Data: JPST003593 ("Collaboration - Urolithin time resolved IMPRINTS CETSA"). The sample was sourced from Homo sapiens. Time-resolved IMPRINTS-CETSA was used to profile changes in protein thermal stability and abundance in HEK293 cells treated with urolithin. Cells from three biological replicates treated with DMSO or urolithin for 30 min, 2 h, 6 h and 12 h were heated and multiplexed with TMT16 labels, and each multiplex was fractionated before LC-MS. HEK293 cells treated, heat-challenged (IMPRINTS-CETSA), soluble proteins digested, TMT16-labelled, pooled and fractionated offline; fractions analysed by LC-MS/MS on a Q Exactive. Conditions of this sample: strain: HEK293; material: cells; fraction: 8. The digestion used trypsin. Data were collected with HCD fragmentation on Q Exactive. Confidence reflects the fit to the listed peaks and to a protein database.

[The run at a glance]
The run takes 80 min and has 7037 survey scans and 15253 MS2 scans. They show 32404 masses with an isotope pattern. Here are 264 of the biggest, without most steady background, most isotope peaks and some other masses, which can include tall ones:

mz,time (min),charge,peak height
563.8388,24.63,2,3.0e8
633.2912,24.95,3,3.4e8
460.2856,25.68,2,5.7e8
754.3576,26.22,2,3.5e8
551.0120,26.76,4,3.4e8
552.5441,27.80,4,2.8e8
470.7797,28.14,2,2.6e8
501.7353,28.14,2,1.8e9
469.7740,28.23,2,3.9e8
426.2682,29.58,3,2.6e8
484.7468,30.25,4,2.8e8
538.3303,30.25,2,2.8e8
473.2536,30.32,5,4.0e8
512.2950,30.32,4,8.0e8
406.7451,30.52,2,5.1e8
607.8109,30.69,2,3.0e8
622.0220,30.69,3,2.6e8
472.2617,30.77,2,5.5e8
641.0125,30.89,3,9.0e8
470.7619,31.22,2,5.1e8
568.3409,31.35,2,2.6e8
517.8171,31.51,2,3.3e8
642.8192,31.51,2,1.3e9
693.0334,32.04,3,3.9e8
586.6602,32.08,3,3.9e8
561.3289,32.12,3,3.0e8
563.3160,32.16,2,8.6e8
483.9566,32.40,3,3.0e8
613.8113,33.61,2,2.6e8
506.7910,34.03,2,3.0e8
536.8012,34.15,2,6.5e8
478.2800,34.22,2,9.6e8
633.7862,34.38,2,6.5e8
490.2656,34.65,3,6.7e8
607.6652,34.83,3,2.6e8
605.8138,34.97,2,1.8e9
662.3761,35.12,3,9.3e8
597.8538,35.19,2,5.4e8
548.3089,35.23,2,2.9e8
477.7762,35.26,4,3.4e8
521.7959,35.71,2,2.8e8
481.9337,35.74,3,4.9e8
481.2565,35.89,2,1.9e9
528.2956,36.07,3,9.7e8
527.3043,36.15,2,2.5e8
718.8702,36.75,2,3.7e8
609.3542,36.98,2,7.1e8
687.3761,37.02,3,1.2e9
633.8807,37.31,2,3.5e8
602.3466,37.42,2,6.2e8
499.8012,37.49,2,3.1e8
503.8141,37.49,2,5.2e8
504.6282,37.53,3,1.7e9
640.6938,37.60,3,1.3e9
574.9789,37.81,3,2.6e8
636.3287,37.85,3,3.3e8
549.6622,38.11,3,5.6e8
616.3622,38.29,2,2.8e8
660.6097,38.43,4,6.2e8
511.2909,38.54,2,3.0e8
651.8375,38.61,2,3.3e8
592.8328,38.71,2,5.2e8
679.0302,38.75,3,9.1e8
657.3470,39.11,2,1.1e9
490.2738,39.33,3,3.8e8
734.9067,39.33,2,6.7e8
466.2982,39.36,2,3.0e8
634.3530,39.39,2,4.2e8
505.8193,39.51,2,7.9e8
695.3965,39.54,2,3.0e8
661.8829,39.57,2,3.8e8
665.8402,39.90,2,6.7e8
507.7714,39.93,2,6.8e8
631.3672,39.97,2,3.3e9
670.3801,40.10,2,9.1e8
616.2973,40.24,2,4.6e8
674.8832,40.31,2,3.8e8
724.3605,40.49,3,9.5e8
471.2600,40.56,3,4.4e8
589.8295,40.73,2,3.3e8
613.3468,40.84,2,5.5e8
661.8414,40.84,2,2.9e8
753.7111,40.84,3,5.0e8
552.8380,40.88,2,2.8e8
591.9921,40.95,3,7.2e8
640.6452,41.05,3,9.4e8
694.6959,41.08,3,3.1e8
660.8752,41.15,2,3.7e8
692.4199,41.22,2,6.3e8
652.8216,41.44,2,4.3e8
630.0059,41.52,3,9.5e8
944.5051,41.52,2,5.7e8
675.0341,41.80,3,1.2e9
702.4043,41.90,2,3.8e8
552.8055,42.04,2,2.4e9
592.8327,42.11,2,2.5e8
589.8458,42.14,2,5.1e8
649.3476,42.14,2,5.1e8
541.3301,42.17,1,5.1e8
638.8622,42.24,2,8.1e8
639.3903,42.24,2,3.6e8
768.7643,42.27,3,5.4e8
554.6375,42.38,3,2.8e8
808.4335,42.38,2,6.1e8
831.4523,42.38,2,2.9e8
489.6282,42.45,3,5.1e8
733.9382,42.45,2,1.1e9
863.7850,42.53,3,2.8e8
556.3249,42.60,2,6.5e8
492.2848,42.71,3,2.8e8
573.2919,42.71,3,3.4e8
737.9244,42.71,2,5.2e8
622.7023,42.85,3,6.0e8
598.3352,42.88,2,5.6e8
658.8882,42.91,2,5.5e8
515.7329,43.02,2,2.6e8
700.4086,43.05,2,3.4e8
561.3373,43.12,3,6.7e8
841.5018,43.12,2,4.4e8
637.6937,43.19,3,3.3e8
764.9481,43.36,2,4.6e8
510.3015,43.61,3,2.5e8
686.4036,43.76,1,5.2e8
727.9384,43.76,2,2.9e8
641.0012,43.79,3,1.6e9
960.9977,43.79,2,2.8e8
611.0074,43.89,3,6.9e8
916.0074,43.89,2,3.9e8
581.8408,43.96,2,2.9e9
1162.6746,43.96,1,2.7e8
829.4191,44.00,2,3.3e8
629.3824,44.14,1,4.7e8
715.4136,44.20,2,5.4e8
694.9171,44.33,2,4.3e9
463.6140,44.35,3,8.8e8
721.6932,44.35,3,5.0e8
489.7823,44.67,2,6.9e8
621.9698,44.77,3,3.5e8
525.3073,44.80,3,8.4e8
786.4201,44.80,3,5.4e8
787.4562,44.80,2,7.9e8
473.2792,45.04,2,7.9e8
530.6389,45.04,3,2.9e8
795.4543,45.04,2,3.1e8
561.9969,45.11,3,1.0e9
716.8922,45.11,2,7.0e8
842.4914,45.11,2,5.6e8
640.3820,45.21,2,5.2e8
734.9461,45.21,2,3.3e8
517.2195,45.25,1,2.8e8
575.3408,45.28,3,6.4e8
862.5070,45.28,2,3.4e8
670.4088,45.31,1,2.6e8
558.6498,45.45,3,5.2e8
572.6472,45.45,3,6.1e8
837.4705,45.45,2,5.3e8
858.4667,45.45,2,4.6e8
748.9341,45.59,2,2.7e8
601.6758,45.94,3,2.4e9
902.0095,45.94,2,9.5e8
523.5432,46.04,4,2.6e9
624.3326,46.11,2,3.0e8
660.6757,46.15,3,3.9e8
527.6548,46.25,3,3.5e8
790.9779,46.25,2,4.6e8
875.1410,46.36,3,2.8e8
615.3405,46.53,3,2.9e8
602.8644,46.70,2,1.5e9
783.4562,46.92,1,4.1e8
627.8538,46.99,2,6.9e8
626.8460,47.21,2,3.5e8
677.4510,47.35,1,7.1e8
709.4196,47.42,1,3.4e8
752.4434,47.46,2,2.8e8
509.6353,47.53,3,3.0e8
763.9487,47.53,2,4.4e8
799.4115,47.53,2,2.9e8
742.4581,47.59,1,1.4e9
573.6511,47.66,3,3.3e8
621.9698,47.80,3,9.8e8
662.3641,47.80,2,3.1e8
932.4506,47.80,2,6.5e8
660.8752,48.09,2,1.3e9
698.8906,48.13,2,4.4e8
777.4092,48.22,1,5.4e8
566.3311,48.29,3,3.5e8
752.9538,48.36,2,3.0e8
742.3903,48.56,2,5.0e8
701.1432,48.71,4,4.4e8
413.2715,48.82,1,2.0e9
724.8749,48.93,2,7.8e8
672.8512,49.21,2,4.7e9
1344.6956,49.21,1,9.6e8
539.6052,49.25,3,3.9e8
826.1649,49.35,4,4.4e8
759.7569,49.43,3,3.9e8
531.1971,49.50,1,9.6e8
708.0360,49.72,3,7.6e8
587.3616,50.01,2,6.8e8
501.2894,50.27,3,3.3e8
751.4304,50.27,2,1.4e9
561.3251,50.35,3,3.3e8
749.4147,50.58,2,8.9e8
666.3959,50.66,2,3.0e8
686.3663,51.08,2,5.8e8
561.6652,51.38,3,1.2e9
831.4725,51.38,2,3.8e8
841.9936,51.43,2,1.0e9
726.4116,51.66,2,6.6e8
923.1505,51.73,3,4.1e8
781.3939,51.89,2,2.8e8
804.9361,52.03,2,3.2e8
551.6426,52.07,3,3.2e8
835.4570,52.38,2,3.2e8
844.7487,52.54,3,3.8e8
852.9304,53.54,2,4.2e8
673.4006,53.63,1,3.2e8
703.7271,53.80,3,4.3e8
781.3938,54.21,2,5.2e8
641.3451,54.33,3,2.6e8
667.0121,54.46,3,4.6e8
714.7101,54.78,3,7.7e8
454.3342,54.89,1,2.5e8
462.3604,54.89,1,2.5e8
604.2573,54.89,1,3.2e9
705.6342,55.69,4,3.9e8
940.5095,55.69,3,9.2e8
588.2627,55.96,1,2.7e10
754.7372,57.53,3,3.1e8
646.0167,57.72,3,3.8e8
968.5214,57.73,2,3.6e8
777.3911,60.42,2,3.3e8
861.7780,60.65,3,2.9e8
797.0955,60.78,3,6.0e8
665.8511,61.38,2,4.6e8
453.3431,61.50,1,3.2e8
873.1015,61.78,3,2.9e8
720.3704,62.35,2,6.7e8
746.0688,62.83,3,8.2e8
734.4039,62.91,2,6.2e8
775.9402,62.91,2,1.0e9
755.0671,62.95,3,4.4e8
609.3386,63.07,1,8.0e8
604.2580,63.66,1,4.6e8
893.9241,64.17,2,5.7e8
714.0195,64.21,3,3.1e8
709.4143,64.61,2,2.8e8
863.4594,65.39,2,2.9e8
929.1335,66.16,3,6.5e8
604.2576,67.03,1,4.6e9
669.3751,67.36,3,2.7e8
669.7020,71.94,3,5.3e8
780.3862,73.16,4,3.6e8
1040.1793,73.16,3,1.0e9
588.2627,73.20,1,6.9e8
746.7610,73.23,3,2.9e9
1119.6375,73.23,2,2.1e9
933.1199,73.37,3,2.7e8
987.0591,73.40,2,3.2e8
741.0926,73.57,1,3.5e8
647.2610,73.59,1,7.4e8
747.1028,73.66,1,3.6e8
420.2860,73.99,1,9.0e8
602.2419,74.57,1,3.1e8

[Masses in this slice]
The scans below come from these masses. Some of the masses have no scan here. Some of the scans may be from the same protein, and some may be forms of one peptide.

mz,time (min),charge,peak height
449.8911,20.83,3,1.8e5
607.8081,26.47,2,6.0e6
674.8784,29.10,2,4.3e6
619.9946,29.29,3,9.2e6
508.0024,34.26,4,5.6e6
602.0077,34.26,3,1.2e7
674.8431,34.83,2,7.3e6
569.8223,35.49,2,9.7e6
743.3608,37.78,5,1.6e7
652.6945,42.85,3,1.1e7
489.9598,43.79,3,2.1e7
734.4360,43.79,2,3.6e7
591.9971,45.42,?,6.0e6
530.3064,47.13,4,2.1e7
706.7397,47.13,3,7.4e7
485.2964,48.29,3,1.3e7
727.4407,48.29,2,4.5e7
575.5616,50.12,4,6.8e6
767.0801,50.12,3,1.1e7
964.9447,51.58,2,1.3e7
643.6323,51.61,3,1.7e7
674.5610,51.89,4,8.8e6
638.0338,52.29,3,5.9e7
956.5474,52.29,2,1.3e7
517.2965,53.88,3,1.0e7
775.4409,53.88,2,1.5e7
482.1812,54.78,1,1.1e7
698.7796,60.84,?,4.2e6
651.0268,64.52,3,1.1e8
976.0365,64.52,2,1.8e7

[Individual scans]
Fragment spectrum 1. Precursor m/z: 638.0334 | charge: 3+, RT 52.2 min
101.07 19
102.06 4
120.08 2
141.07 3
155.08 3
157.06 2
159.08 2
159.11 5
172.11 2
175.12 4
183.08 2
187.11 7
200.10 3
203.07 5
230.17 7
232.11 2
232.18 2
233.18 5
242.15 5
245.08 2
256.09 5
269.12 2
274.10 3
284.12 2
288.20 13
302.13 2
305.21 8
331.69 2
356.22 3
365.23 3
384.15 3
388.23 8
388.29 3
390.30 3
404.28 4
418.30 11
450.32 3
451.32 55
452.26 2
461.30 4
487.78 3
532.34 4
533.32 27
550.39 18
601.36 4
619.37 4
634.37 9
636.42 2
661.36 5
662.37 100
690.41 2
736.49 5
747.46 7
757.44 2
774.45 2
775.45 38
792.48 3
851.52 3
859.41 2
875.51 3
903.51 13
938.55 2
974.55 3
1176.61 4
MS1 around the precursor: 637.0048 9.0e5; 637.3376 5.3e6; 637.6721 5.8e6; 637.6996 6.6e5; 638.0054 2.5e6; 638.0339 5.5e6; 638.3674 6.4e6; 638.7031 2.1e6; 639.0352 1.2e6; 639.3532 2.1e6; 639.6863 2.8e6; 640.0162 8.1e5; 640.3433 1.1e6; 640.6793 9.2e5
Ranking:
1) (tmtpro)-LDELQASDVSVK(tmtpro) [confident]
Ions assigned:
m/z 101.07: immonium Q
m/z 102.06: immonium E
m/z 141.07: int(AS-H2O)
m/z 159.08: int(AS)
m/z 159.11: int(VS-CO)
m/z 172.11: int(QA-CO)
m/z 187.11: int(VS)
m/z 200.10: int(QA)
m/z 203.07: int(SD)
m/z 242.15: int(LQ)
m/z 245.08: int(DE)
m/z 256.09: int(ASD-H2O)
m/z 274.10: int(ASD)
m/z 284.12: int(SDV-H2O)
m/z 302.13: int(SDV)
m/z 305.21: whole tag
m/z 390.30: a1
m/z 418.30: b1
m/z 451.32: y1
m/z 533.32: b2
m/z 550.39: y2
m/z 634.37: a3
m/z 662.37: b3
m/z 736.49: y4
m/z 747.46: a4
m/z 757.44: b4-H2O
m/z 775.45: b4
m/z 851.52: y5
m/z 875.51: a5
m/z 903.51: b5
m/z 938.55: y6
m/z 974.55: b6
m/z 1176.61: b8

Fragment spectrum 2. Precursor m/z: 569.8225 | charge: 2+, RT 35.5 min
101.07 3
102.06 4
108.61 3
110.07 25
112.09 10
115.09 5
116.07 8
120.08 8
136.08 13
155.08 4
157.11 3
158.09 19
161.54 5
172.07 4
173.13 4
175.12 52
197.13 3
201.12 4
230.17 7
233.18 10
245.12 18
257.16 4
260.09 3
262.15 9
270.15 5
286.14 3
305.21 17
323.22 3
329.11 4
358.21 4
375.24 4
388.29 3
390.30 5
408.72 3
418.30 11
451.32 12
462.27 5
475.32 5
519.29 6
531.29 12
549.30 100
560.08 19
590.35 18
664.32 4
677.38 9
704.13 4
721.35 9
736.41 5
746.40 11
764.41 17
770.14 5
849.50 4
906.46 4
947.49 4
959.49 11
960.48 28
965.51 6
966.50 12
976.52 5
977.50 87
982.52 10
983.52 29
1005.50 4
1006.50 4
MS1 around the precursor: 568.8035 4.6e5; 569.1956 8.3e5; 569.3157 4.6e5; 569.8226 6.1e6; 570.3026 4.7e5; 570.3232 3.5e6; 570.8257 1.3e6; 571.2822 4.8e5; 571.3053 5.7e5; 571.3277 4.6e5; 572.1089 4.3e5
Ranking:
1) (tmtpro)-LGDSSLSR [confident]
Ions assigned:
m/z 112.09: immonium R-NH3
m/z 157.11: y1-H2O
m/z 158.09: y1-NH3
m/z 173.13: int(SL-CO)
m/z 175.12: y1
m/z 201.12: int(SL)
m/z 245.12: y2-NH3
m/z 260.09: int(GDS)
m/z 262.15: y2
m/z 305.21: whole tag
m/z 358.21: y3-NH3
m/z 375.24: y3
m/z 390.30: a1
m/z 418.30: b1
m/z 462.27: y4
m/z 475.32: b2
m/z 531.29: y5-H2O
m/z 549.30: y5
m/z 590.35: b3
m/z 664.32: y6
m/z 677.38: b4
m/z 721.35: y7
m/z 736.41: a5
m/z 746.40: b5-H2O
m/z 764.41: b5

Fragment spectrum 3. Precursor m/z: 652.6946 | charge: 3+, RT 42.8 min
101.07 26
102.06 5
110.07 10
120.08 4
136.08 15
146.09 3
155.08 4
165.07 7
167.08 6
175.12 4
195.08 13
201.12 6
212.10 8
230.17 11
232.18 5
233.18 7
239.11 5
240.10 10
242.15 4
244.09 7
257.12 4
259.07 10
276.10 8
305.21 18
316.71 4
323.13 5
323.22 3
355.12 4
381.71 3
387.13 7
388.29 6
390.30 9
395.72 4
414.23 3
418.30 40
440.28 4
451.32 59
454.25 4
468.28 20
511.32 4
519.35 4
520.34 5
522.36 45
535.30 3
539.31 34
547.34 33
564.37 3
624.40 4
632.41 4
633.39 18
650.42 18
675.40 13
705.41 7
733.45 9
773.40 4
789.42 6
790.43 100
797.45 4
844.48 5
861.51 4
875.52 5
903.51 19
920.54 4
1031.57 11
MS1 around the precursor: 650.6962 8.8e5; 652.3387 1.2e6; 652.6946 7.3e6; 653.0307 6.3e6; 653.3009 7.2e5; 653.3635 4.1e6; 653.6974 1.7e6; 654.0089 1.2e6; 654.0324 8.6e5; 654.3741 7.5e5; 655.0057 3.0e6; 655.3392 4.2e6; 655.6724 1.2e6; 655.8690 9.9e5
Ranking:
1) (tmtpro)-LEQDLQQM(ox)QAK(tmtpro) [confident]
Ions assigned:
m/z 101.07: immonium Q
m/z 102.06: immonium E
m/z 242.15: int(LQ)
m/z 244.09: int(QD)
m/z 257.12: int(QQ)
m/z 276.10: int(QM(ox))
m/z 305.21: whole tag
m/z 390.30: a1
m/z 418.30: b1
m/z 451.32: y1
m/z 519.35: a2
m/z 522.36: y2
m/z 547.34: b2
m/z 632.41: y3-H2O
m/z 633.39: y3-NH3
m/z 650.42: y3
m/z 675.40: b3
m/z 733.45: y4-CH4SO
m/z 773.40: b4-NH3
m/z 790.43: b4
m/z 797.45: y4
m/z 861.51: y5-CH4SO
m/z 875.52: a5
m/z 903.51: b5
m/z 1031.57: b6

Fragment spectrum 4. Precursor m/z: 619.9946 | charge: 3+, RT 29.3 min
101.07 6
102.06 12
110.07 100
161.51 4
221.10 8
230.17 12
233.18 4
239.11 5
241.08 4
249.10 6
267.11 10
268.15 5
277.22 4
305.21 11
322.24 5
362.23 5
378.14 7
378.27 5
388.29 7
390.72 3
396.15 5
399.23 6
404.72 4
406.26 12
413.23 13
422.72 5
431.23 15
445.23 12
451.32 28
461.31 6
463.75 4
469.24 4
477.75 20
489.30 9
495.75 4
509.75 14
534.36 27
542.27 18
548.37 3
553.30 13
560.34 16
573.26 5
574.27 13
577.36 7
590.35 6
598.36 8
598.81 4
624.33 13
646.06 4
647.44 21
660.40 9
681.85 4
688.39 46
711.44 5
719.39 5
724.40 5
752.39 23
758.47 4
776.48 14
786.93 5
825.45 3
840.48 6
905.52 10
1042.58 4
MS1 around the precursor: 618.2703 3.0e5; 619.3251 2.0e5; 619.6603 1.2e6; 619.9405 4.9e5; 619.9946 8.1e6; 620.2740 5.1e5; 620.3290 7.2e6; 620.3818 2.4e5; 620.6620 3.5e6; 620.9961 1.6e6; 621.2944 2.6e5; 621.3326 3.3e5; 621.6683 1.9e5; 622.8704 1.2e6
Ranking:
1) (tmtpro)-TM(ox)AQHEELM(ox)K(tmtpro) [confident]
Ions assigned:
m/z 101.07: immonium Q
m/z 102.06: immonium E
m/z 110.07: immonium H
m/z 305.21: whole tag
m/z 378.14: int(HEE-H2O)
m/z 378.27: a1
m/z 396.15: int(HEE)
m/z 406.26: b1
m/z 445.23: b5++
m/z 451.32: y1
m/z 489.30: b2-CH4SO
m/z 509.75: b6++
m/z 534.36: y2-CH4SO
m/z 553.30: b2
m/z 560.34: b3-CH4SO
m/z 574.27: b7++
m/z 598.36: y2
m/z 624.33: b3
m/z 647.44: y3-CH4SO
m/z 688.39: b4-CH4SO
m/z 711.44: y3
m/z 724.40: a4
m/z 752.39: b4
m/z 776.48: y4-CH4SO
m/z 825.45: b5-CH4SO
m/z 840.48: y4
m/z 905.52: y5-CH4SO
m/z 1042.58: y6-CH4SO

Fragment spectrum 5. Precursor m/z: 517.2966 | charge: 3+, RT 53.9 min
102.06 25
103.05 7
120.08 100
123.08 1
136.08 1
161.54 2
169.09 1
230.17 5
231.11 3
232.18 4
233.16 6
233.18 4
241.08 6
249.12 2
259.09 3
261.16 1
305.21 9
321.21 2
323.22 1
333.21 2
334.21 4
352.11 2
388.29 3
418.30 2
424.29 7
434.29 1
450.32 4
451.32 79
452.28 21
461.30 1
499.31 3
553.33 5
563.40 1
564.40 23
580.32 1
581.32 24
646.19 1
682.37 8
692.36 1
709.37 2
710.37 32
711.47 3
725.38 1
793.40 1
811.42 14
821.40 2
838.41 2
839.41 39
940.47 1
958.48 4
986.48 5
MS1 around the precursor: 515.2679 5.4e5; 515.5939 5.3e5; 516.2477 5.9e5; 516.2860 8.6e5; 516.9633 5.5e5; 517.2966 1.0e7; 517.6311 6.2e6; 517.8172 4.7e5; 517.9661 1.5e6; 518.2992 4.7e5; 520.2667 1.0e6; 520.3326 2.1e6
Ranking:
1) (tmtpro)-FEEEFIK(tmtpro) [confident]
Ions assigned:
m/z 102.06: immonium E
m/z 120.08: immonium F
m/z 233.16: int(FI-CO)
m/z 241.08: int(EE-H2O)
m/z 259.09: int(EE)
m/z 261.16: int(FI)
m/z 305.21: whole tag
m/z 424.29: a1
m/z 434.29: y1-NH3
m/z 451.32: y1
m/z 452.28: b1
m/z 553.33: a2
m/z 564.40: y2
m/z 581.32: b2
m/z 682.37: a3
m/z 692.36: b3-H2O
m/z 710.37: b3
m/z 711.47: y3
m/z 811.42: a4
m/z 821.40: b4-H2O
m/z 839.41: b4
m/z 958.48: a5
m/z 986.48: b5

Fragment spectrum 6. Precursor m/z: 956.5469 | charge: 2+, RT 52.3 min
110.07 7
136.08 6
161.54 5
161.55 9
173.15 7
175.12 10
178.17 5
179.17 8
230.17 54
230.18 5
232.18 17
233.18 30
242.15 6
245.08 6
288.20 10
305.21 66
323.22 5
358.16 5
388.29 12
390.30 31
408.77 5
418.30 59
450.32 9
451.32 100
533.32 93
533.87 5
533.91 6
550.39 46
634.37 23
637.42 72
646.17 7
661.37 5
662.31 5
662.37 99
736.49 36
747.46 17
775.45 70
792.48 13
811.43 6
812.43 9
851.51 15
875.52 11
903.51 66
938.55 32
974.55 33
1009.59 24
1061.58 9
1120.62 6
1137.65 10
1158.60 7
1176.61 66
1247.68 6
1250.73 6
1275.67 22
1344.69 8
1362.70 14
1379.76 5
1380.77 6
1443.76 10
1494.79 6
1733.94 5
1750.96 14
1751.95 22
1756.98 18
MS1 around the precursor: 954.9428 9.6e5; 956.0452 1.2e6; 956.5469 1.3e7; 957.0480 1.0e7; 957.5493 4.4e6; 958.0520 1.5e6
The same neutral mass as scan 1, at another charge and at about the same time. The peaks in common include that scan's b5, b6, b8, y1, y2, y4, y5 and y6.
Ranking:
1) (tmtpro)-LDELQASDVSVK(tmtpro) [confident]
Ions assigned:
m/z 242.15: int(LQ)
m/z 245.08: int(DE)
m/z 305.21: whole tag
m/z 358.16: int(DEL)
m/z 390.30: a1
m/z 418.30: b1
m/z 451.32: y1
m/z 533.32: b2
m/z 550.39: y2
m/z 634.37: a3
m/z 637.42: y3
m/z 662.37: b3
m/z 736.49: y4
m/z 747.46: a4
m/z 775.45: b4
m/z 851.51: y5
m/z 875.52: a5
m/z 903.51: b5
m/z 938.55: y6
m/z 974.55: b6
m/z 1009.59: y7
m/z 1061.58: b7
m/z 1120.62: y8-NH3
m/z 1137.65: y8
m/z 1158.60: b8-H2O
m/z 1176.61: b8
m/z 1247.68: a9
m/z 1250.73: y9
m/z 1275.67: b9
m/z 1344.69: b10-H2O
m/z 1362.70: b10
m/z 1379.76: y10
m/z 1380.77: y10 13C
m/z 1443.76: b11-H2O
m/z 1494.79: y11

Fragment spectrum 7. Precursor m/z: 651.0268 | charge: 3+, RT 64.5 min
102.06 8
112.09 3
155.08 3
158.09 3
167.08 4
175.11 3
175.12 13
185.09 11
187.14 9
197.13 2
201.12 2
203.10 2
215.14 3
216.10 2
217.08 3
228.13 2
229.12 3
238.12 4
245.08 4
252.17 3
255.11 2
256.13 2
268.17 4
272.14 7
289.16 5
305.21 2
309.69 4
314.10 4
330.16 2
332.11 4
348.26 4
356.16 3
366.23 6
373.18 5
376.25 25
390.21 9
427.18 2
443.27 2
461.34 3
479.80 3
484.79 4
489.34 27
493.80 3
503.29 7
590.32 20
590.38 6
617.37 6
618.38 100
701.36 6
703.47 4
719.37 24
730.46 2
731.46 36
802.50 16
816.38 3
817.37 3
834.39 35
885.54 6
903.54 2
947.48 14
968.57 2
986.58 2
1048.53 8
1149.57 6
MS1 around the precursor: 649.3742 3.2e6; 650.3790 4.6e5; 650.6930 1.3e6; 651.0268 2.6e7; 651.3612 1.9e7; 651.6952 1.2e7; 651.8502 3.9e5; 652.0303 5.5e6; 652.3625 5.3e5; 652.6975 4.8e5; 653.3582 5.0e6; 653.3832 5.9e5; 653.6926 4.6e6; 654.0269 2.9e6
Ranking:
1) (tmtpro)-AIELATTLDESLTNR [confident]
Ions assigned:
m/z 102.06: immonium E
m/z 112.09: immonium R-NH3
m/z 158.09: y1-NH3
m/z 175.11: int(TT-CO)
m/z 175.12: y1
m/z 185.09: int(TT-H2O)
m/z 187.14: int(TL-CO)
m/z 197.13: int(TL-H2O)
m/z 201.12: int(SL)
m/z 203.10: int(TT)
m/z 215.14: int(TL)
m/z 216.10: int(TN)
m/z 217.08: int(ES)
m/z 229.12: int(LD)
m/z 245.08: int(DE)
m/z 272.14: y2-NH3
m/z 289.16: y2
m/z 305.21: whole tag
m/z 314.10: int(DES-H2O)
m/z 330.16: int(TLD)
m/z 332.11: int(DES)
m/z 348.26: a1
m/z 373.18: y3-NH3
m/z 376.25: b1
m/z 390.21: y3
m/z 461.34: a2
m/z 489.34: b2
m/z 503.29: y4
m/z 590.32: y5
m/z 590.38: a3
m/z 618.38: b3
m/z 701.36: y6-H2O
m/z 703.47: a4
m/z 719.37: y6
m/z 731.46: b4
m/z 802.50: b5
m/z 816.38: y7-H2O
m/z 817.37: y7-NH3
m/z 834.39: y7
m/z 885.54: b6-H2O
m/z 903.54: b6
m/z 947.48: y8
m/z 986.58: b7-H2O
m/z 1048.53: y9
m/z 1149.57: y10

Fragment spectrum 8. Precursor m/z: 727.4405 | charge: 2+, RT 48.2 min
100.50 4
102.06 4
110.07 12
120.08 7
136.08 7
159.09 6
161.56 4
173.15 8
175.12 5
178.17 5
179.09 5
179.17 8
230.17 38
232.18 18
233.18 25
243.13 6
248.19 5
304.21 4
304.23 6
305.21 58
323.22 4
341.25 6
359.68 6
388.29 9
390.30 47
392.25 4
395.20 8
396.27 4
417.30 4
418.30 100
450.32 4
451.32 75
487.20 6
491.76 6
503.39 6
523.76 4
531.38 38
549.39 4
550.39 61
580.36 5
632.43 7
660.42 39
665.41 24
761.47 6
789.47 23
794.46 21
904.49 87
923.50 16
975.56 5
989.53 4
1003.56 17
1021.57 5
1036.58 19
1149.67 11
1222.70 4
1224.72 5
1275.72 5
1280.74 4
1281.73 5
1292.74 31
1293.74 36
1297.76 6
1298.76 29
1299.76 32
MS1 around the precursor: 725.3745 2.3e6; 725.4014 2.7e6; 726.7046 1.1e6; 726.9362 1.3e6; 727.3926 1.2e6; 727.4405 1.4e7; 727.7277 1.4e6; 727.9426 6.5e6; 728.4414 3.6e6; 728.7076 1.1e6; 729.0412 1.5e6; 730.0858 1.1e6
Ranking:
1) (tmtpro)-LLEEDVK(tmtpro) [confident]
Ions assigned:
m/z 102.06: immonium E
m/z 243.13: int(LE)
m/z 305.21: whole tag
m/z 390.30: a1
m/z 418.30: b1
m/z 451.32: y1
m/z 487.20: int(LEED)
m/z 503.39: a2
m/z 531.38: b2
m/z 550.39: y2
m/z 632.43: a3
m/z 660.42: b3
m/z 665.41: y3
m/z 761.47: a4
m/z 789.47: b4
m/z 794.46: y4
m/z 904.49: b5
m/z 923.50: y5
m/z 975.56: a6
m/z 1003.56: b6
m/z 1036.58: y6

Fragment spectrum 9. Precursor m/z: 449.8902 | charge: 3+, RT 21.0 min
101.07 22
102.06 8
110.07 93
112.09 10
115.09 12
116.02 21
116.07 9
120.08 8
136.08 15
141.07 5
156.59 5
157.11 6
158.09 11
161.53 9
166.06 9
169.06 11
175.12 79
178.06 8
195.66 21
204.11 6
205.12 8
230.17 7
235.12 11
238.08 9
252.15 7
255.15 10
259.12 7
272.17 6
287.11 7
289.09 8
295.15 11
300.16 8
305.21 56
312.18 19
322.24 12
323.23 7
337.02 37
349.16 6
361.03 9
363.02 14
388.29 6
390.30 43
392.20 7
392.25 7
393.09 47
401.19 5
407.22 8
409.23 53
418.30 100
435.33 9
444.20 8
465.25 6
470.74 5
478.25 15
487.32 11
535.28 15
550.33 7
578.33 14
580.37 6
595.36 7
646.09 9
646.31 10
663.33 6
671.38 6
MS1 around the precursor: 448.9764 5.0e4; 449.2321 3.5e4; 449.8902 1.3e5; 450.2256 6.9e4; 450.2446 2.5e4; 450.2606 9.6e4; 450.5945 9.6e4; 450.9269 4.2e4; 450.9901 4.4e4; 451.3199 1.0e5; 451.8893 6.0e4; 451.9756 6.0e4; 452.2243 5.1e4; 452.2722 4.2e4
Ranking: no peptide assigned

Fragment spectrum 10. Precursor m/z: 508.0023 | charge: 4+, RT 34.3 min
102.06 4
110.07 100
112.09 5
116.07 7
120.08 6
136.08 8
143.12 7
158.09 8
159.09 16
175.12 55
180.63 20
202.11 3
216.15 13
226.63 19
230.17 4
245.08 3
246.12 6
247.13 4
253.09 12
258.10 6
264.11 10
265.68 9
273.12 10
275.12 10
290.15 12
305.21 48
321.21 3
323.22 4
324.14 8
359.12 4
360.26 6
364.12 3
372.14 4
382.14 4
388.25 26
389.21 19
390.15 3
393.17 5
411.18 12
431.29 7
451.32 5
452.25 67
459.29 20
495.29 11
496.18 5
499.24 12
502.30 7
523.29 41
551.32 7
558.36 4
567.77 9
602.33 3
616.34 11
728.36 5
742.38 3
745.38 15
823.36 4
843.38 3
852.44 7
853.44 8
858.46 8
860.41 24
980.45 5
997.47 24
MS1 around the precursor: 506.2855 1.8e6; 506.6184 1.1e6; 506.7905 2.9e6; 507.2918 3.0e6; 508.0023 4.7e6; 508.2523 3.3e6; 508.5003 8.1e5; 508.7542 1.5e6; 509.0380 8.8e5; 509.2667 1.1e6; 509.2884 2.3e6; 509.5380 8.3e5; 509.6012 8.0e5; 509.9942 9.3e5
Ranking:
1) (tmtpro)-M(ox)AVSWHHDENLVDR [confident]
Ions assigned:
m/z 102.06: immonium E
m/z 110.07: immonium H
m/z 112.09: immonium R-NH3
m/z 158.09: y1-NH3
m/z 159.09: immonium W
m/z 175.12: y1
m/z 245.08: int(DE)
m/z 247.13: int(HH-CO)
m/z 253.09: int(HD)
m/z 273.12: y2-NH3
m/z 275.12: int(HH)
m/z 290.15: y2
m/z 305.21: whole tag
m/z 324.14: int(WH)
m/z 359.12: int(DEN)
m/z 364.12: int(HDE-H2O)
m/z 382.14: int(HDE)
m/z 389.21: y3
m/z 390.15: int(HHD)
m/z 393.17: int(SWH-H2O)
m/z 411.18: int(SWH)
m/z 452.25: b1
m/z 459.29: b2-CH4SO
m/z 495.29: a2
m/z 496.18: int(HDEN)
m/z 499.24: y8++
m/z 502.30: y4
m/z 523.29: b2
m/z 558.36: b3-CH4SO
m/z 567.77: y9++
m/z 616.34: y5
m/z 728.36: y6-NH3
m/z 745.38: y6
m/z 843.38: y7-NH3
m/z 860.41: y7
m/z 980.45: y8-NH3
m/z 997.47: y8

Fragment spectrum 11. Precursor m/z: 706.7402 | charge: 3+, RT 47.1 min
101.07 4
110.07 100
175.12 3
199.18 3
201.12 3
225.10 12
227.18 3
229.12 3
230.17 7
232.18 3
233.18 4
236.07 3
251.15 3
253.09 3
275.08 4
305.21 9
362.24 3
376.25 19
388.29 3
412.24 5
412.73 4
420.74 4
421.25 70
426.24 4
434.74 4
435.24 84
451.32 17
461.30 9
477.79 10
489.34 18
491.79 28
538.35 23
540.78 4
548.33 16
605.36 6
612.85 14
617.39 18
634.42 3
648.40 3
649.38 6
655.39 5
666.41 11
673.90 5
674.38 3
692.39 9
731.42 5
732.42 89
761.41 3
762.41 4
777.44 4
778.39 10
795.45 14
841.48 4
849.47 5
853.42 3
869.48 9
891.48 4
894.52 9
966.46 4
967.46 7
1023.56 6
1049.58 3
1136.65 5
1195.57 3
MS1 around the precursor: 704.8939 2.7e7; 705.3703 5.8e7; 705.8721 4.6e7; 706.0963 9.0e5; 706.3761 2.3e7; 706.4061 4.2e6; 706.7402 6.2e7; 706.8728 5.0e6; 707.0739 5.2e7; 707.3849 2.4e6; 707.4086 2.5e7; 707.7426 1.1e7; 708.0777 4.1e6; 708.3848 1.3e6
Ranking:
1) (tmtpro)-AIQDHLLEVEQSK(tmtpro) [confident]
Ions assigned:
m/z 101.07: immonium Q
m/z 110.07: immonium H
m/z 199.18: int(LL-CO)
m/z 201.12: int(EV-CO)
m/z 225.10: int(DH-CO)
m/z 227.18: int(LL)
m/z 229.12: int(EV)
m/z 251.15: int(HL)
m/z 253.09: int(DH)
m/z 305.21: whole tag
m/z 376.25: b1
m/z 426.24: b5-H2O++
m/z 435.24: b5++
m/z 451.32: y1
m/z 489.34: b2
m/z 491.79: b6++
m/z 538.35: y2
m/z 548.33: b7++
m/z 612.85: b8++
m/z 617.39: b3
m/z 648.40: y3-H2O
m/z 649.38: y3-NH3
m/z 666.41: y3
m/z 732.42: b4
m/z 777.44: y4-H2O
m/z 795.45: y4
m/z 841.48: a5
m/z 869.48: b5
m/z 894.52: y5
m/z 1023.56: y6
m/z 1136.65: y7

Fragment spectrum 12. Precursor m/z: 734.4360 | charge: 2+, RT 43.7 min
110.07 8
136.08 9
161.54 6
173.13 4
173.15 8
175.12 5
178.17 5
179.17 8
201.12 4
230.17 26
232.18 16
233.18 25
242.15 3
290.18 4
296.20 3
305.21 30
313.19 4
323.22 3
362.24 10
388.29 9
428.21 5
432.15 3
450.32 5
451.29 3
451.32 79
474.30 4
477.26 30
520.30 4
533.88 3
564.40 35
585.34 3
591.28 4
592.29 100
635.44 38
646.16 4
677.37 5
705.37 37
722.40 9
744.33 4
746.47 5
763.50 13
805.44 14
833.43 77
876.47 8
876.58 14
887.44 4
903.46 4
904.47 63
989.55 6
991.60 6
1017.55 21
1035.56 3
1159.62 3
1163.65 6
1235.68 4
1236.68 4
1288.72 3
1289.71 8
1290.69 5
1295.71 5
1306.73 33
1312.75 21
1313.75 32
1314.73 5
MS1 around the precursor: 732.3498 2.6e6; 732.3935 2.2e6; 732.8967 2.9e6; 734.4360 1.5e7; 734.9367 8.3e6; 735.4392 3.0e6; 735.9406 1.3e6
Ranking:
1) (tmtpro)-GDDLQAIK(tmtpro) [confident]
Ions assigned:
m/z 242.15: int(LQ)
m/z 305.21: whole tag
m/z 313.19: int(LQA)
m/z 362.24: b1
m/z 428.21: int(DLQA)
m/z 451.32: y1
m/z 477.26: b2
m/z 564.40: y2
m/z 592.29: b3
m/z 635.44: y3
m/z 677.37: a4
m/z 705.37: b4
m/z 746.47: y4-NH3
m/z 763.50: y4
m/z 805.44: a5
m/z 833.43: b5
m/z 876.47: a6
m/z 876.58: y5
m/z 887.44: b6-NH3
m/z 904.47: b6
m/z 991.60: y6
m/z 1017.55: b7

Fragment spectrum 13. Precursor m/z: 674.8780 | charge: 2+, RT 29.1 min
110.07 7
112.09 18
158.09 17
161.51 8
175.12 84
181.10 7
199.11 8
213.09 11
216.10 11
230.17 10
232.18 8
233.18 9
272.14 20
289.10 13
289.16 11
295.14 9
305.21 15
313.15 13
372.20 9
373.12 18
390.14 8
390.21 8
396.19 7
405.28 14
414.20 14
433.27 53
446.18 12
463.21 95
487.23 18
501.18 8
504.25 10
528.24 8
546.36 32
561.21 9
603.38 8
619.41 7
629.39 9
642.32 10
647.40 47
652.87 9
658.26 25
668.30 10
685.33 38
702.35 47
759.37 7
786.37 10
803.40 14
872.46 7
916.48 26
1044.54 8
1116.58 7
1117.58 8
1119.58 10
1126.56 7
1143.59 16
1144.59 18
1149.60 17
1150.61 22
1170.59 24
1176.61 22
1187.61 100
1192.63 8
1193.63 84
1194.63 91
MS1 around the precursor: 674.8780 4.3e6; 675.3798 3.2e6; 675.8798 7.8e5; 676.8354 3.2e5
Ranking:
1) (tmtpro)-QLTPTNTNR [confident]
Ions assigned:
m/z 112.09: immonium R-NH3
m/z 158.09: y1-NH3
m/z 175.12: y1
m/z 272.14: y2-NH3
m/z 289.16: y2
m/z 295.14: int(PTN-H2O)
m/z 305.21: whole tag
m/z 313.15: int(PTN)
m/z 372.20: y3-H2O
m/z 390.21: y3
m/z 405.28: a1
m/z 414.20: int(TPTN)
m/z 433.27: b1
m/z 487.23: y4-NH3
m/z 504.25: y4
m/z 528.24: int(PTNTN)
m/z 546.36: b2
m/z 619.41: a3
m/z 629.39: b3-H2O
m/z 647.40: b3
m/z 685.33: y6-NH3
m/z 702.35: y6
m/z 786.37: y7-NH3
m/z 803.40: y7
m/z 916.48: y8

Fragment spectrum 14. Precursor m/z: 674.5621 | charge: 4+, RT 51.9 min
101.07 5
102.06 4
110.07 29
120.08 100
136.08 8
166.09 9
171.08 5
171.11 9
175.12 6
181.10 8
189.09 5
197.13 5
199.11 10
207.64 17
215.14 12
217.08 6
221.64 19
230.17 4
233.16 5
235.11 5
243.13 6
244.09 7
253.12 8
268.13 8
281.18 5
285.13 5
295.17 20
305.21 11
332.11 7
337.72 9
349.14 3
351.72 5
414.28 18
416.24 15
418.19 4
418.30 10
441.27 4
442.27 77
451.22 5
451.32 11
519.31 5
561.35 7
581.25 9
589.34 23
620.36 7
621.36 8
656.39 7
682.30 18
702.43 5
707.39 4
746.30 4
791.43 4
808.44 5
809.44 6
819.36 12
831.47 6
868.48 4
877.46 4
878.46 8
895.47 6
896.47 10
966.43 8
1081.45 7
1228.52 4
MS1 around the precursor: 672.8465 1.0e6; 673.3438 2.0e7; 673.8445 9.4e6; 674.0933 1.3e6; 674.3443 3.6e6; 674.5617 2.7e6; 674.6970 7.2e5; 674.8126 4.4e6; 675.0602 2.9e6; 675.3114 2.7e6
Ranking:
1) (tmtpro)-HFIEITDDQFDFHTYC(cam)M(ox)R [probable]
Ions assigned:
m/z 101.07: immonium Q
m/z 102.06: immonium E
m/z 110.07: immonium H
m/z 120.08: immonium F
m/z 136.08: immonium Y
m/z 175.12: y1
m/z 189.09: int(TD-CO)
m/z 197.13: int(IT-H2O)
m/z 215.14: int(IT)
m/z 217.08: int(TD)
m/z 221.64: b1++
m/z 243.13: int(IE)
m/z 244.09: int(DQ)
m/z 285.13: int(FH)
m/z 295.17: b2++
m/z 305.21: whole tag
m/z 332.11: int(TDD)
m/z 351.72: b3++
m/z 414.28: a1
m/z 416.24: b4++
m/z 418.19: y3-CH4SO
m/z 442.27: b1
m/z 561.35: a2
m/z 581.25: y4-CH4SO
m/z 589.34: b2
m/z 682.30: y5-CH4SO
m/z 702.43: b3
m/z 746.30: y5
m/z 819.36: y6-CH4SO
m/z 831.47: b4
m/z 966.43: y7-CH4SO
m/z 1081.45: y8-CH4SO
m/z 1228.52: y9-CH4SO

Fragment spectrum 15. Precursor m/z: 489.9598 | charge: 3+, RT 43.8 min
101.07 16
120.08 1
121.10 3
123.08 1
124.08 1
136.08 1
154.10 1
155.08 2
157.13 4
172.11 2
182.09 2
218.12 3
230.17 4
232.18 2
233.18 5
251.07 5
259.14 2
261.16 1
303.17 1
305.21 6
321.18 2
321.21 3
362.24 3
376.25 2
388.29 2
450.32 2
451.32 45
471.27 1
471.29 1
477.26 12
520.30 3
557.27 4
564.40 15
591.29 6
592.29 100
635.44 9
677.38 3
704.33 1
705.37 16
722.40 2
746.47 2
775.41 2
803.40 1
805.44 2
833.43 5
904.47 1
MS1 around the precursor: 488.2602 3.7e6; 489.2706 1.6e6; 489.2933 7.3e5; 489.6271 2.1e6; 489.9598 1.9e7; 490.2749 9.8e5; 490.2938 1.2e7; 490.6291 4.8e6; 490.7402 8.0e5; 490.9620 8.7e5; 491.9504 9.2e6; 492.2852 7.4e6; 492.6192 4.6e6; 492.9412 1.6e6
The same neutral mass as scan 12, at another charge and at about the same time. Shared peaks include scan 12's b2, b3, b4, b5, b6, y1, y2 and y3.
Ranking:
1) (tmtpro)-GDDLQAIK(tmtpro) [confident]
Ions assigned:
m/z 101.07: immonium Q
m/z 305.21: whole tag
m/z 362.24: b1
m/z 451.32: y1
m/z 477.26: b2
m/z 564.40: y2
m/z 592.29: b3
m/z 635.44: y3
m/z 677.38: a4
m/z 705.37: b4
m/z 746.47: y4-NH3
m/z 805.44: a5
m/z 833.43: b5
m/z 904.47: b6

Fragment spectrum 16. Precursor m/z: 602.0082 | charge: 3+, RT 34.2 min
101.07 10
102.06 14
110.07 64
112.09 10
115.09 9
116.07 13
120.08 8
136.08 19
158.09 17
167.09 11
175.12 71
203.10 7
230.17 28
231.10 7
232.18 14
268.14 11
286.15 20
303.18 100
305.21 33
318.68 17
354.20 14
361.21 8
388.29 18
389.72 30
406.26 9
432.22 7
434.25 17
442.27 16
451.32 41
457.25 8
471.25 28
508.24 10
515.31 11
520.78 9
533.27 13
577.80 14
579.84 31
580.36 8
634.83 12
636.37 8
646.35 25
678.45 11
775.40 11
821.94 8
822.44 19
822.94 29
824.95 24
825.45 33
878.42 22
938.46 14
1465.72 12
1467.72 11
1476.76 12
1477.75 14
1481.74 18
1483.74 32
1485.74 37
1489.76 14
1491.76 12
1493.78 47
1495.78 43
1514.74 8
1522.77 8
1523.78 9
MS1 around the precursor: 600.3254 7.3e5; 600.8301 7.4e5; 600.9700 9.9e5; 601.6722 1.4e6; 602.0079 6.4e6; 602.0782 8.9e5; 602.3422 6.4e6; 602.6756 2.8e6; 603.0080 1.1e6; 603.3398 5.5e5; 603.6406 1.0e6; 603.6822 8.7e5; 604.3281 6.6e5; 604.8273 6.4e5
Ranking:
1) (tmtpro)-EK(tmtpro)YEITEQR [confident]
Ions assigned:
m/z 101.07: immonium Q
m/z 102.06: immonium E
m/z 112.09: immonium R-NH3
m/z 136.08: immonium Y
m/z 158.09: y1-NH3
m/z 175.12: y1
m/z 286.15: y2-NH3
m/z 303.18: y2
m/z 305.21: whole tag
m/z 406.26: a1
m/z 432.22: y3
m/z 434.25: b1
m/z 515.31: b3++
m/z 533.27: y4
m/z 579.84: b4++
m/z 636.37: b5++
m/z 646.35: y5
m/z 775.40: y6
m/z 938.46: y7

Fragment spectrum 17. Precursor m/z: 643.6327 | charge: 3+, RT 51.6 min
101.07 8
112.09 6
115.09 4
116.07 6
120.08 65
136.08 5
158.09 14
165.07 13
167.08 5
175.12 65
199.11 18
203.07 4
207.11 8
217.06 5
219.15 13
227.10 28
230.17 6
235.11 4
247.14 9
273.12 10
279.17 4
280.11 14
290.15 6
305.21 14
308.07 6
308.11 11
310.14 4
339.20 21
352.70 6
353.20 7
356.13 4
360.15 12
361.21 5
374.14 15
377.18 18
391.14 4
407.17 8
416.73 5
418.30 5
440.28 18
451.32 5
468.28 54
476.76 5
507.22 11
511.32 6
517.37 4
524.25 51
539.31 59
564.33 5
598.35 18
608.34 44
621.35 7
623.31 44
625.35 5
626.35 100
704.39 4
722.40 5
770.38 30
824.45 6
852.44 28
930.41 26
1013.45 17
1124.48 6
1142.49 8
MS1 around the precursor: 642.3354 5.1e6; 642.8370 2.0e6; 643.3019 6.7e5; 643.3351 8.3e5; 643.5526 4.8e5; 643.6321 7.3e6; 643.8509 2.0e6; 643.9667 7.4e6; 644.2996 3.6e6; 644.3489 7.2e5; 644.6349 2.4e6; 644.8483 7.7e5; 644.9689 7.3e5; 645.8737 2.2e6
Ranking:
1) (tmtpro)-YASPEM(ox)C(cam)FVFSDR [confident]
Ions assigned:
m/z 112.09: immonium R-NH3
m/z 120.08: immonium F
m/z 136.08: immonium Y
m/z 158.09: y1-NH3
m/z 175.12: y1
m/z 199.11: int(PE-CO)
m/z 203.07: int(SD)
m/z 207.11: int(FS-CO)
m/z 219.15: int(FV-CO)
m/z 227.10: int(PE)
m/z 235.11: int(FS)
m/z 247.14: int(FV)
m/z 273.12: y2-NH3
m/z 280.11: int(C(cam)F-CO)
m/z 290.15: y2
m/z 305.21: whole tag
m/z 308.07: int(M(ox)C(cam))
m/z 308.11: int(C(cam)F)
m/z 356.13: int(PEM(ox)-H2O)
m/z 360.15: y3-NH3
m/z 374.14: int(PEM(ox))
m/z 377.18: y3
m/z 407.17: int(C(cam)FV)
m/z 440.28: a1
m/z 468.28: b1
m/z 507.22: y4-NH3
m/z 511.32: a2
m/z 524.25: y4
m/z 539.31: b2
m/z 598.35: a3
m/z 608.34: b3-H2O
m/z 623.31: y5
m/z 626.35: b3
m/z 770.38: y6
m/z 824.45: a5
m/z 852.44: b5
m/z 930.41: y7
m/z 1013.45: y8-CH4SO
m/z 1142.49: y9-CH4SO

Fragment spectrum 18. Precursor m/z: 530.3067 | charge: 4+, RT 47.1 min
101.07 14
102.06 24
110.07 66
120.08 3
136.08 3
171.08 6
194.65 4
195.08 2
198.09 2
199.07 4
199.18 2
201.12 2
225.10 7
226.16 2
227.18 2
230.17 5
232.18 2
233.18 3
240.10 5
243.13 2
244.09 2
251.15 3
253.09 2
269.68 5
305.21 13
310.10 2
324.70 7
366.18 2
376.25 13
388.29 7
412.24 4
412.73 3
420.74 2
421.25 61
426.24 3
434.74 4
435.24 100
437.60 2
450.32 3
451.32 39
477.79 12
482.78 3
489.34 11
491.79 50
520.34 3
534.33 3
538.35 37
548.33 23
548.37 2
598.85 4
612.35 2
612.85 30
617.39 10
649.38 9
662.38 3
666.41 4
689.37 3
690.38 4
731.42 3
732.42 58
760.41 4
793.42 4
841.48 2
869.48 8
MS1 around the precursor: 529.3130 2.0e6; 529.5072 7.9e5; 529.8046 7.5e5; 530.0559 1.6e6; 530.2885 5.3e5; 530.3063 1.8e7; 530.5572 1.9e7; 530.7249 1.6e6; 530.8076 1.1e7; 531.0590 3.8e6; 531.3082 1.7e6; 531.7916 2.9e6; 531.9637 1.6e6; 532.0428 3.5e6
The same neutral mass as scan 11, in a different charge state and at about the same time. Recurring here: that scan's b5, b5++, b6++, b7++, b8++, y1, y2 and y3.
Ranking:
1) (tmtpro)-AIQDHLLEVEQSK(tmtpro) [confident]
Ions assigned:
m/z 101.07: immonium Q
m/z 102.06: immonium E
m/z 110.07: immonium H
m/z 199.18: int(LL-CO)
m/z 225.10: int(DH-CO)
m/z 226.16: y1++
m/z 227.18: int(LL)
m/z 243.13: int(LE)
m/z 244.09: int(QD)
m/z 251.15: int(HL)
m/z 253.09: int(DH)
m/z 269.68: y2++
m/z 305.21: whole tag
m/z 324.70: y3-H2O++
m/z 366.18: int(DHL)
m/z 376.25: b1
m/z 426.24: b5-H2O++
m/z 435.24: b5++
m/z 451.32: y1
m/z 482.78: b6-H2O++
m/z 489.34: b2
m/z 491.79: b6++
m/z 520.34: y2-H2O
m/z 538.35: y2
m/z 548.33: b7++
m/z 612.85: b8++
m/z 617.39: b3
m/z 649.38: y3-NH3
m/z 662.38: b9++
m/z 666.41: y3
m/z 732.42: b4
m/z 841.48: a5
m/z 869.48: b5

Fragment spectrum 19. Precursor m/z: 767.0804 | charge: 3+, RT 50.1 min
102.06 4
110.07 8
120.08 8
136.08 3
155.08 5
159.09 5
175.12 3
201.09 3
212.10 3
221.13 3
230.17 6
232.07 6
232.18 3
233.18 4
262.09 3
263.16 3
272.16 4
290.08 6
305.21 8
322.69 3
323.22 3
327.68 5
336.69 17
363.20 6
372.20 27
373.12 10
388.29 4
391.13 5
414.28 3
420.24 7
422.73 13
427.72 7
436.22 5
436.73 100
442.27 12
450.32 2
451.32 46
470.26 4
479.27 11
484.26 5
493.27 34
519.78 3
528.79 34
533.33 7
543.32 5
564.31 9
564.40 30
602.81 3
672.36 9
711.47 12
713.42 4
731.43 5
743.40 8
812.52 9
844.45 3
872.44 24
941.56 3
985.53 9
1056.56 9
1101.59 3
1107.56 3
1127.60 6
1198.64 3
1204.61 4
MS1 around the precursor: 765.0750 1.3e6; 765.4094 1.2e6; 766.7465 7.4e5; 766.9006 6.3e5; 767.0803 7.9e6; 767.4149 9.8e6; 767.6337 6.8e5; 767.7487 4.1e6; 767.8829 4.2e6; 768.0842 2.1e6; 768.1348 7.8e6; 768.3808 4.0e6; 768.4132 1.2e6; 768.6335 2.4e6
Ranking:
1) (tmtpro)-HTEAEIAAAC(cam)ETFLK(tmtpro) [confident]
Ions assigned:
m/z 102.06: immonium E
m/z 110.07: immonium H
m/z 120.08: immonium F
m/z 201.09: int(EA)
m/z 232.07: int(AC(cam))
m/z 262.09: int(C(cam)E-CO)
m/z 263.16: b2-H2O++
m/z 272.16: b2++
m/z 290.08: int(C(cam)E)
m/z 305.21: whole tag
m/z 327.68: b3-H2O++
m/z 336.69: b3++
m/z 363.20: b4-H2O++
m/z 372.20: b4++
m/z 373.12: int(C(cam)ET-H2O)
m/z 391.13: int(C(cam)ET)
m/z 414.28: a1
m/z 427.72: b5-H2O++
m/z 436.73: b5++
m/z 442.27: b1
m/z 451.32: y1
m/z 484.26: b6-H2O++
m/z 493.27: b6++
m/z 519.78: b7-H2O++
m/z 528.79: b7++
m/z 543.32: b2
m/z 564.31: b8++
m/z 564.40: y2
m/z 672.36: b3
m/z 711.47: y3
m/z 743.40: b4
m/z 812.52: y4
m/z 844.45: a5
m/z 872.44: b5
m/z 941.56: y5
m/z 985.53: b6
m/z 1056.56: b7
m/z 1101.59: y6
m/z 1127.60: b8
m/z 1198.64: b9

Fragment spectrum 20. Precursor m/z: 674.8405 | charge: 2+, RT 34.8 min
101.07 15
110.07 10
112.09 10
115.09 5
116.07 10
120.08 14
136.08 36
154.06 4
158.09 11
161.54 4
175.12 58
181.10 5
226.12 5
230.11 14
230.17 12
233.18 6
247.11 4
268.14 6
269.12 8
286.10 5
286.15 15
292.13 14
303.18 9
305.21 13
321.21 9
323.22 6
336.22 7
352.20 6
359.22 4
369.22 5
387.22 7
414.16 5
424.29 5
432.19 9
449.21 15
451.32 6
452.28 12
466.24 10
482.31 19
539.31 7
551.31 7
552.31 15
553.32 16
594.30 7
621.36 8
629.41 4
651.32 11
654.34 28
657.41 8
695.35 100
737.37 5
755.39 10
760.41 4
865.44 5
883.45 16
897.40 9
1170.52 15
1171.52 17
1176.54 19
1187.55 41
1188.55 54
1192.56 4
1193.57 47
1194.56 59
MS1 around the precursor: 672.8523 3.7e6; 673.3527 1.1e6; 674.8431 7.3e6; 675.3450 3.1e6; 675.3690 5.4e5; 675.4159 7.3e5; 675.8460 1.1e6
Ranking:
1) (tmtpro)-FSDTQYQR [probable]
Ions assigned:
m/z 101.07: immonium Q
m/z 112.09: immonium R-NH3
m/z 120.08: immonium F
m/z 136.08: immonium Y
m/z 158.09: y1-NH3
m/z 175.12: y1
m/z 286.15: y2-NH3
m/z 303.18: y2
m/z 305.21: whole tag
m/z 424.29: a1
m/z 452.28: b1
m/z 466.24: y3
m/z 539.31: b2
m/z 594.30: y4
m/z 654.34: b3
m/z 695.35: y5
m/z 737.37: b4-H2O
m/z 755.39: b4
m/z 865.44: b5-H2O
m/z 883.45: b5
m/z 897.40: y7

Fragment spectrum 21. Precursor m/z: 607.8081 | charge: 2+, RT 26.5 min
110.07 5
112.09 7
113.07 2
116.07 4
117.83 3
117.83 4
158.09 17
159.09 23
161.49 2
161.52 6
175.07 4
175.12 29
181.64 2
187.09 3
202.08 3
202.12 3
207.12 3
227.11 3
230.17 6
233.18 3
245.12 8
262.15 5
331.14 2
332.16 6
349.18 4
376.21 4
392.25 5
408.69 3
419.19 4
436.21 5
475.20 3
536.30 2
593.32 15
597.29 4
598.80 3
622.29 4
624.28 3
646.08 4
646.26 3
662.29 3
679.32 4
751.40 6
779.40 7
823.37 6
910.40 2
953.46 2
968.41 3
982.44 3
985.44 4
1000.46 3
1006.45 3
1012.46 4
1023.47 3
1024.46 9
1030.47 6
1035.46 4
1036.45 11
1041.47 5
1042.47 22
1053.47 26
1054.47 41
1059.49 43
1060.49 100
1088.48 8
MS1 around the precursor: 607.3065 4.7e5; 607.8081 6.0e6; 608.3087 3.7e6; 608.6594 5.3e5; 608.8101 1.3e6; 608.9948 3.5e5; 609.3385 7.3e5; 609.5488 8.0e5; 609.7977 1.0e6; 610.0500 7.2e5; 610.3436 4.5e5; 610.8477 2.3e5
Ranking:
1) (tmtpro)-SGSGWSSSR [confident]
Ions assigned:
m/z 112.09: immonium R-NH3
m/z 158.09: y1-NH3
m/z 159.09: immonium W
m/z 175.12: y1
m/z 202.08: int(GSG)
m/z 245.12: y2-NH3
m/z 262.15: y2
m/z 331.14: int(SGW)
m/z 332.16: y3-NH3
m/z 349.18: y3
m/z 392.25: b1
m/z 419.19: y4-NH3
m/z 436.21: y4
m/z 536.30: b3
m/z 593.32: b4
m/z 598.80: p-H2O++
m/z 622.29: y5
m/z 662.29: y6-NH3
m/z 679.32: y6
m/z 751.40: a5
m/z 779.40: b5
m/z 823.37: y8
m/z 953.46: b7

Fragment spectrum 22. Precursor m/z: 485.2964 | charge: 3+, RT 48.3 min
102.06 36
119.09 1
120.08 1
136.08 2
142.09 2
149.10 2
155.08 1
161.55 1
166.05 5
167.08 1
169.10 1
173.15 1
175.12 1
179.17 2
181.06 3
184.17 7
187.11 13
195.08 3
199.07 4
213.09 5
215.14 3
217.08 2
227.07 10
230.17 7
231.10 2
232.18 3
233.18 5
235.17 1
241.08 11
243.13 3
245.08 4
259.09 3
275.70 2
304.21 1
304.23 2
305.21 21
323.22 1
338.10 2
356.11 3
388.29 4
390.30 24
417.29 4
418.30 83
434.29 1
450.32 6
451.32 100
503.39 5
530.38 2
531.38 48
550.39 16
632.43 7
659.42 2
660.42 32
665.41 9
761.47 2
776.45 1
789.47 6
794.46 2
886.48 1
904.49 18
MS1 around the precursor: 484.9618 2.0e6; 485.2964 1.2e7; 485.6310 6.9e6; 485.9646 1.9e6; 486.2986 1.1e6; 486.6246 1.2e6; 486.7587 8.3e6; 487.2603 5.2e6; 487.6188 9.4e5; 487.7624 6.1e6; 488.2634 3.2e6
The same neutral mass as scan 8, at another charge and at about the same time. The peaks in common include scan 8's b2, b3, b4, b5, y1, y2, y3 and y4.
Ranking:
1) (tmtpro)-LLEEDVK(tmtpro) [confident]
Ions assigned:
m/z 102.06: immonium E
m/z 215.14: int(LE-CO)
m/z 217.08: int(ED-CO)
m/z 227.07: int(ED-H2O)
m/z 231.10: int(EE-CO)
m/z 241.08: int(EE-H2O)
m/z 243.13: int(LE)
m/z 245.08: int(ED)
m/z 259.09: int(EE)
m/z 275.70: y2++
m/z 305.21: whole tag
m/z 390.30: a1
m/z 418.30: b1
m/z 434.29: y1-NH3
m/z 451.32: y1
m/z 503.39: a2
m/z 531.38: b2
m/z 550.39: y2
m/z 632.43: a3
m/z 660.42: b3
m/z 665.41: y3
m/z 761.47: a4
m/z 776.45: y4-H2O
m/z 789.47: b4
m/z 794.46: y4
m/z 886.48: b5-H2O
m/z 904.49: b5

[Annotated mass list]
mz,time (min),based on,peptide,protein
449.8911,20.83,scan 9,not assigned,-
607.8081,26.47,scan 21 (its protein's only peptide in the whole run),(tmtpro)-SGSGWSSSR,"HRNR, a contaminant (rests on one peptide)"
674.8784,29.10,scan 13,(tmtpro)-QLTPTNTNR,SNX9
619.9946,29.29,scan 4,(tmtpro)-TM(ox)AQHEELM(ox)K(tmtpro),TPR
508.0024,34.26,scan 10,(tmtpro)-M(ox)AVSWHHDENLVDR,FTO
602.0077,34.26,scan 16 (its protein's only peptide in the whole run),(tmtpro)-EK(tmtpro)YEITEQR,RPL6 (rests on one peptide)
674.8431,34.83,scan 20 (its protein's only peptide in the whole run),(tmtpro)-FSDTQYQR,ATM (rests on one peptide)
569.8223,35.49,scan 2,(tmtpro)-LGDSSLSR,EIF3A
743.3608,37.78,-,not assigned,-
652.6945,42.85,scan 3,(tmtpro)-LEQDLQQM(ox)QAK(tmtpro),TPR
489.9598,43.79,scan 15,(tmtpro)-GDDLQAIK(tmtpro),HNRNPC (or a close relative)
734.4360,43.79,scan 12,(tmtpro)-GDDLQAIK(tmtpro),HNRNPC (or a close relative)
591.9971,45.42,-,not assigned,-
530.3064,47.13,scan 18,(tmtpro)-AIQDHLLEVEQSK(tmtpro),TPR
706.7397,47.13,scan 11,(tmtpro)-AIQDHLLEVEQSK(tmtpro),TPR
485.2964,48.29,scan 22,(tmtpro)-LLEEDVK(tmtpro),TPR (or a close relative)
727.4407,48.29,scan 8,(tmtpro)-LLEEDVK(tmtpro),TPR (or a close relative)
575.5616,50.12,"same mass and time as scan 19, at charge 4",(tmtpro)-HTEAEIAAAC(cam)ETFLK(tmtpro),FTO
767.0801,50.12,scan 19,(tmtpro)-HTEAEIAAAC(cam)ETFLK(tmtpro),FTO
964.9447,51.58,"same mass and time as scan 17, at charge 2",(tmtpro)-YASPEM(ox)C(cam)FVFSDR,ADSL
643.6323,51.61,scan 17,(tmtpro)-YASPEM(ox)C(cam)FVFSDR,ADSL
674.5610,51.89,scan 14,(tmtpro)-HFIEITDDQFDFHTYC(cam)M(ox)R,NAA15
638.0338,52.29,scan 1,(tmtpro)-LDELQASDVSVK(tmtpro),TPR
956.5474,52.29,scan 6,(tmtpro)-LDELQASDVSVK(tmtpro),TPR
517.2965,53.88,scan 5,(tmtpro)-FEEEFIK(tmtpro),SNX9
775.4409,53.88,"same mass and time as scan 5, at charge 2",(tmtpro)-FEEEFIK(tmtpro),SNX9
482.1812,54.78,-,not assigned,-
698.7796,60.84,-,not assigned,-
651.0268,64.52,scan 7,(tmtpro)-AIELATTLDESLTNR,NAA15
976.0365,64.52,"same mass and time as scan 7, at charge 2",(tmtpro)-AIELATTLDESLTNR,NAA15

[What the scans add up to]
- Scans 1, 3, 4, 6, 8, 11, 18 and 22: 5 peptides of Nucleoprotein TPR (TPR, P12270). These scans cover residues 166-177, 323-335, 1255-1264, 1286-1296 and 1327-1333 of its 2363 residues. 1 of the peptides could also come from a close relative.
- Scans 5 and 13: 2 peptides of Sorting nexin-9 (SNX9, Q9Y5X1). These scans cover residues 273-281 and 319-325 of its 595 residues.
- Scans 7 and 14: 2 peptides of N-alpha-acetyltransferase 15, NatA auxiliary subunit (NAA15, Q9BXJ9). These scans cover residues 514-531 and 783-797 of its 866 residues.
- Scans 10 and 19: 2 peptides of Alpha-ketoglutarate-dependent dioxygenase FTO (FTO, Q9C0B1). These scans cover residues 127-141 and 226-239 of its 505 residues.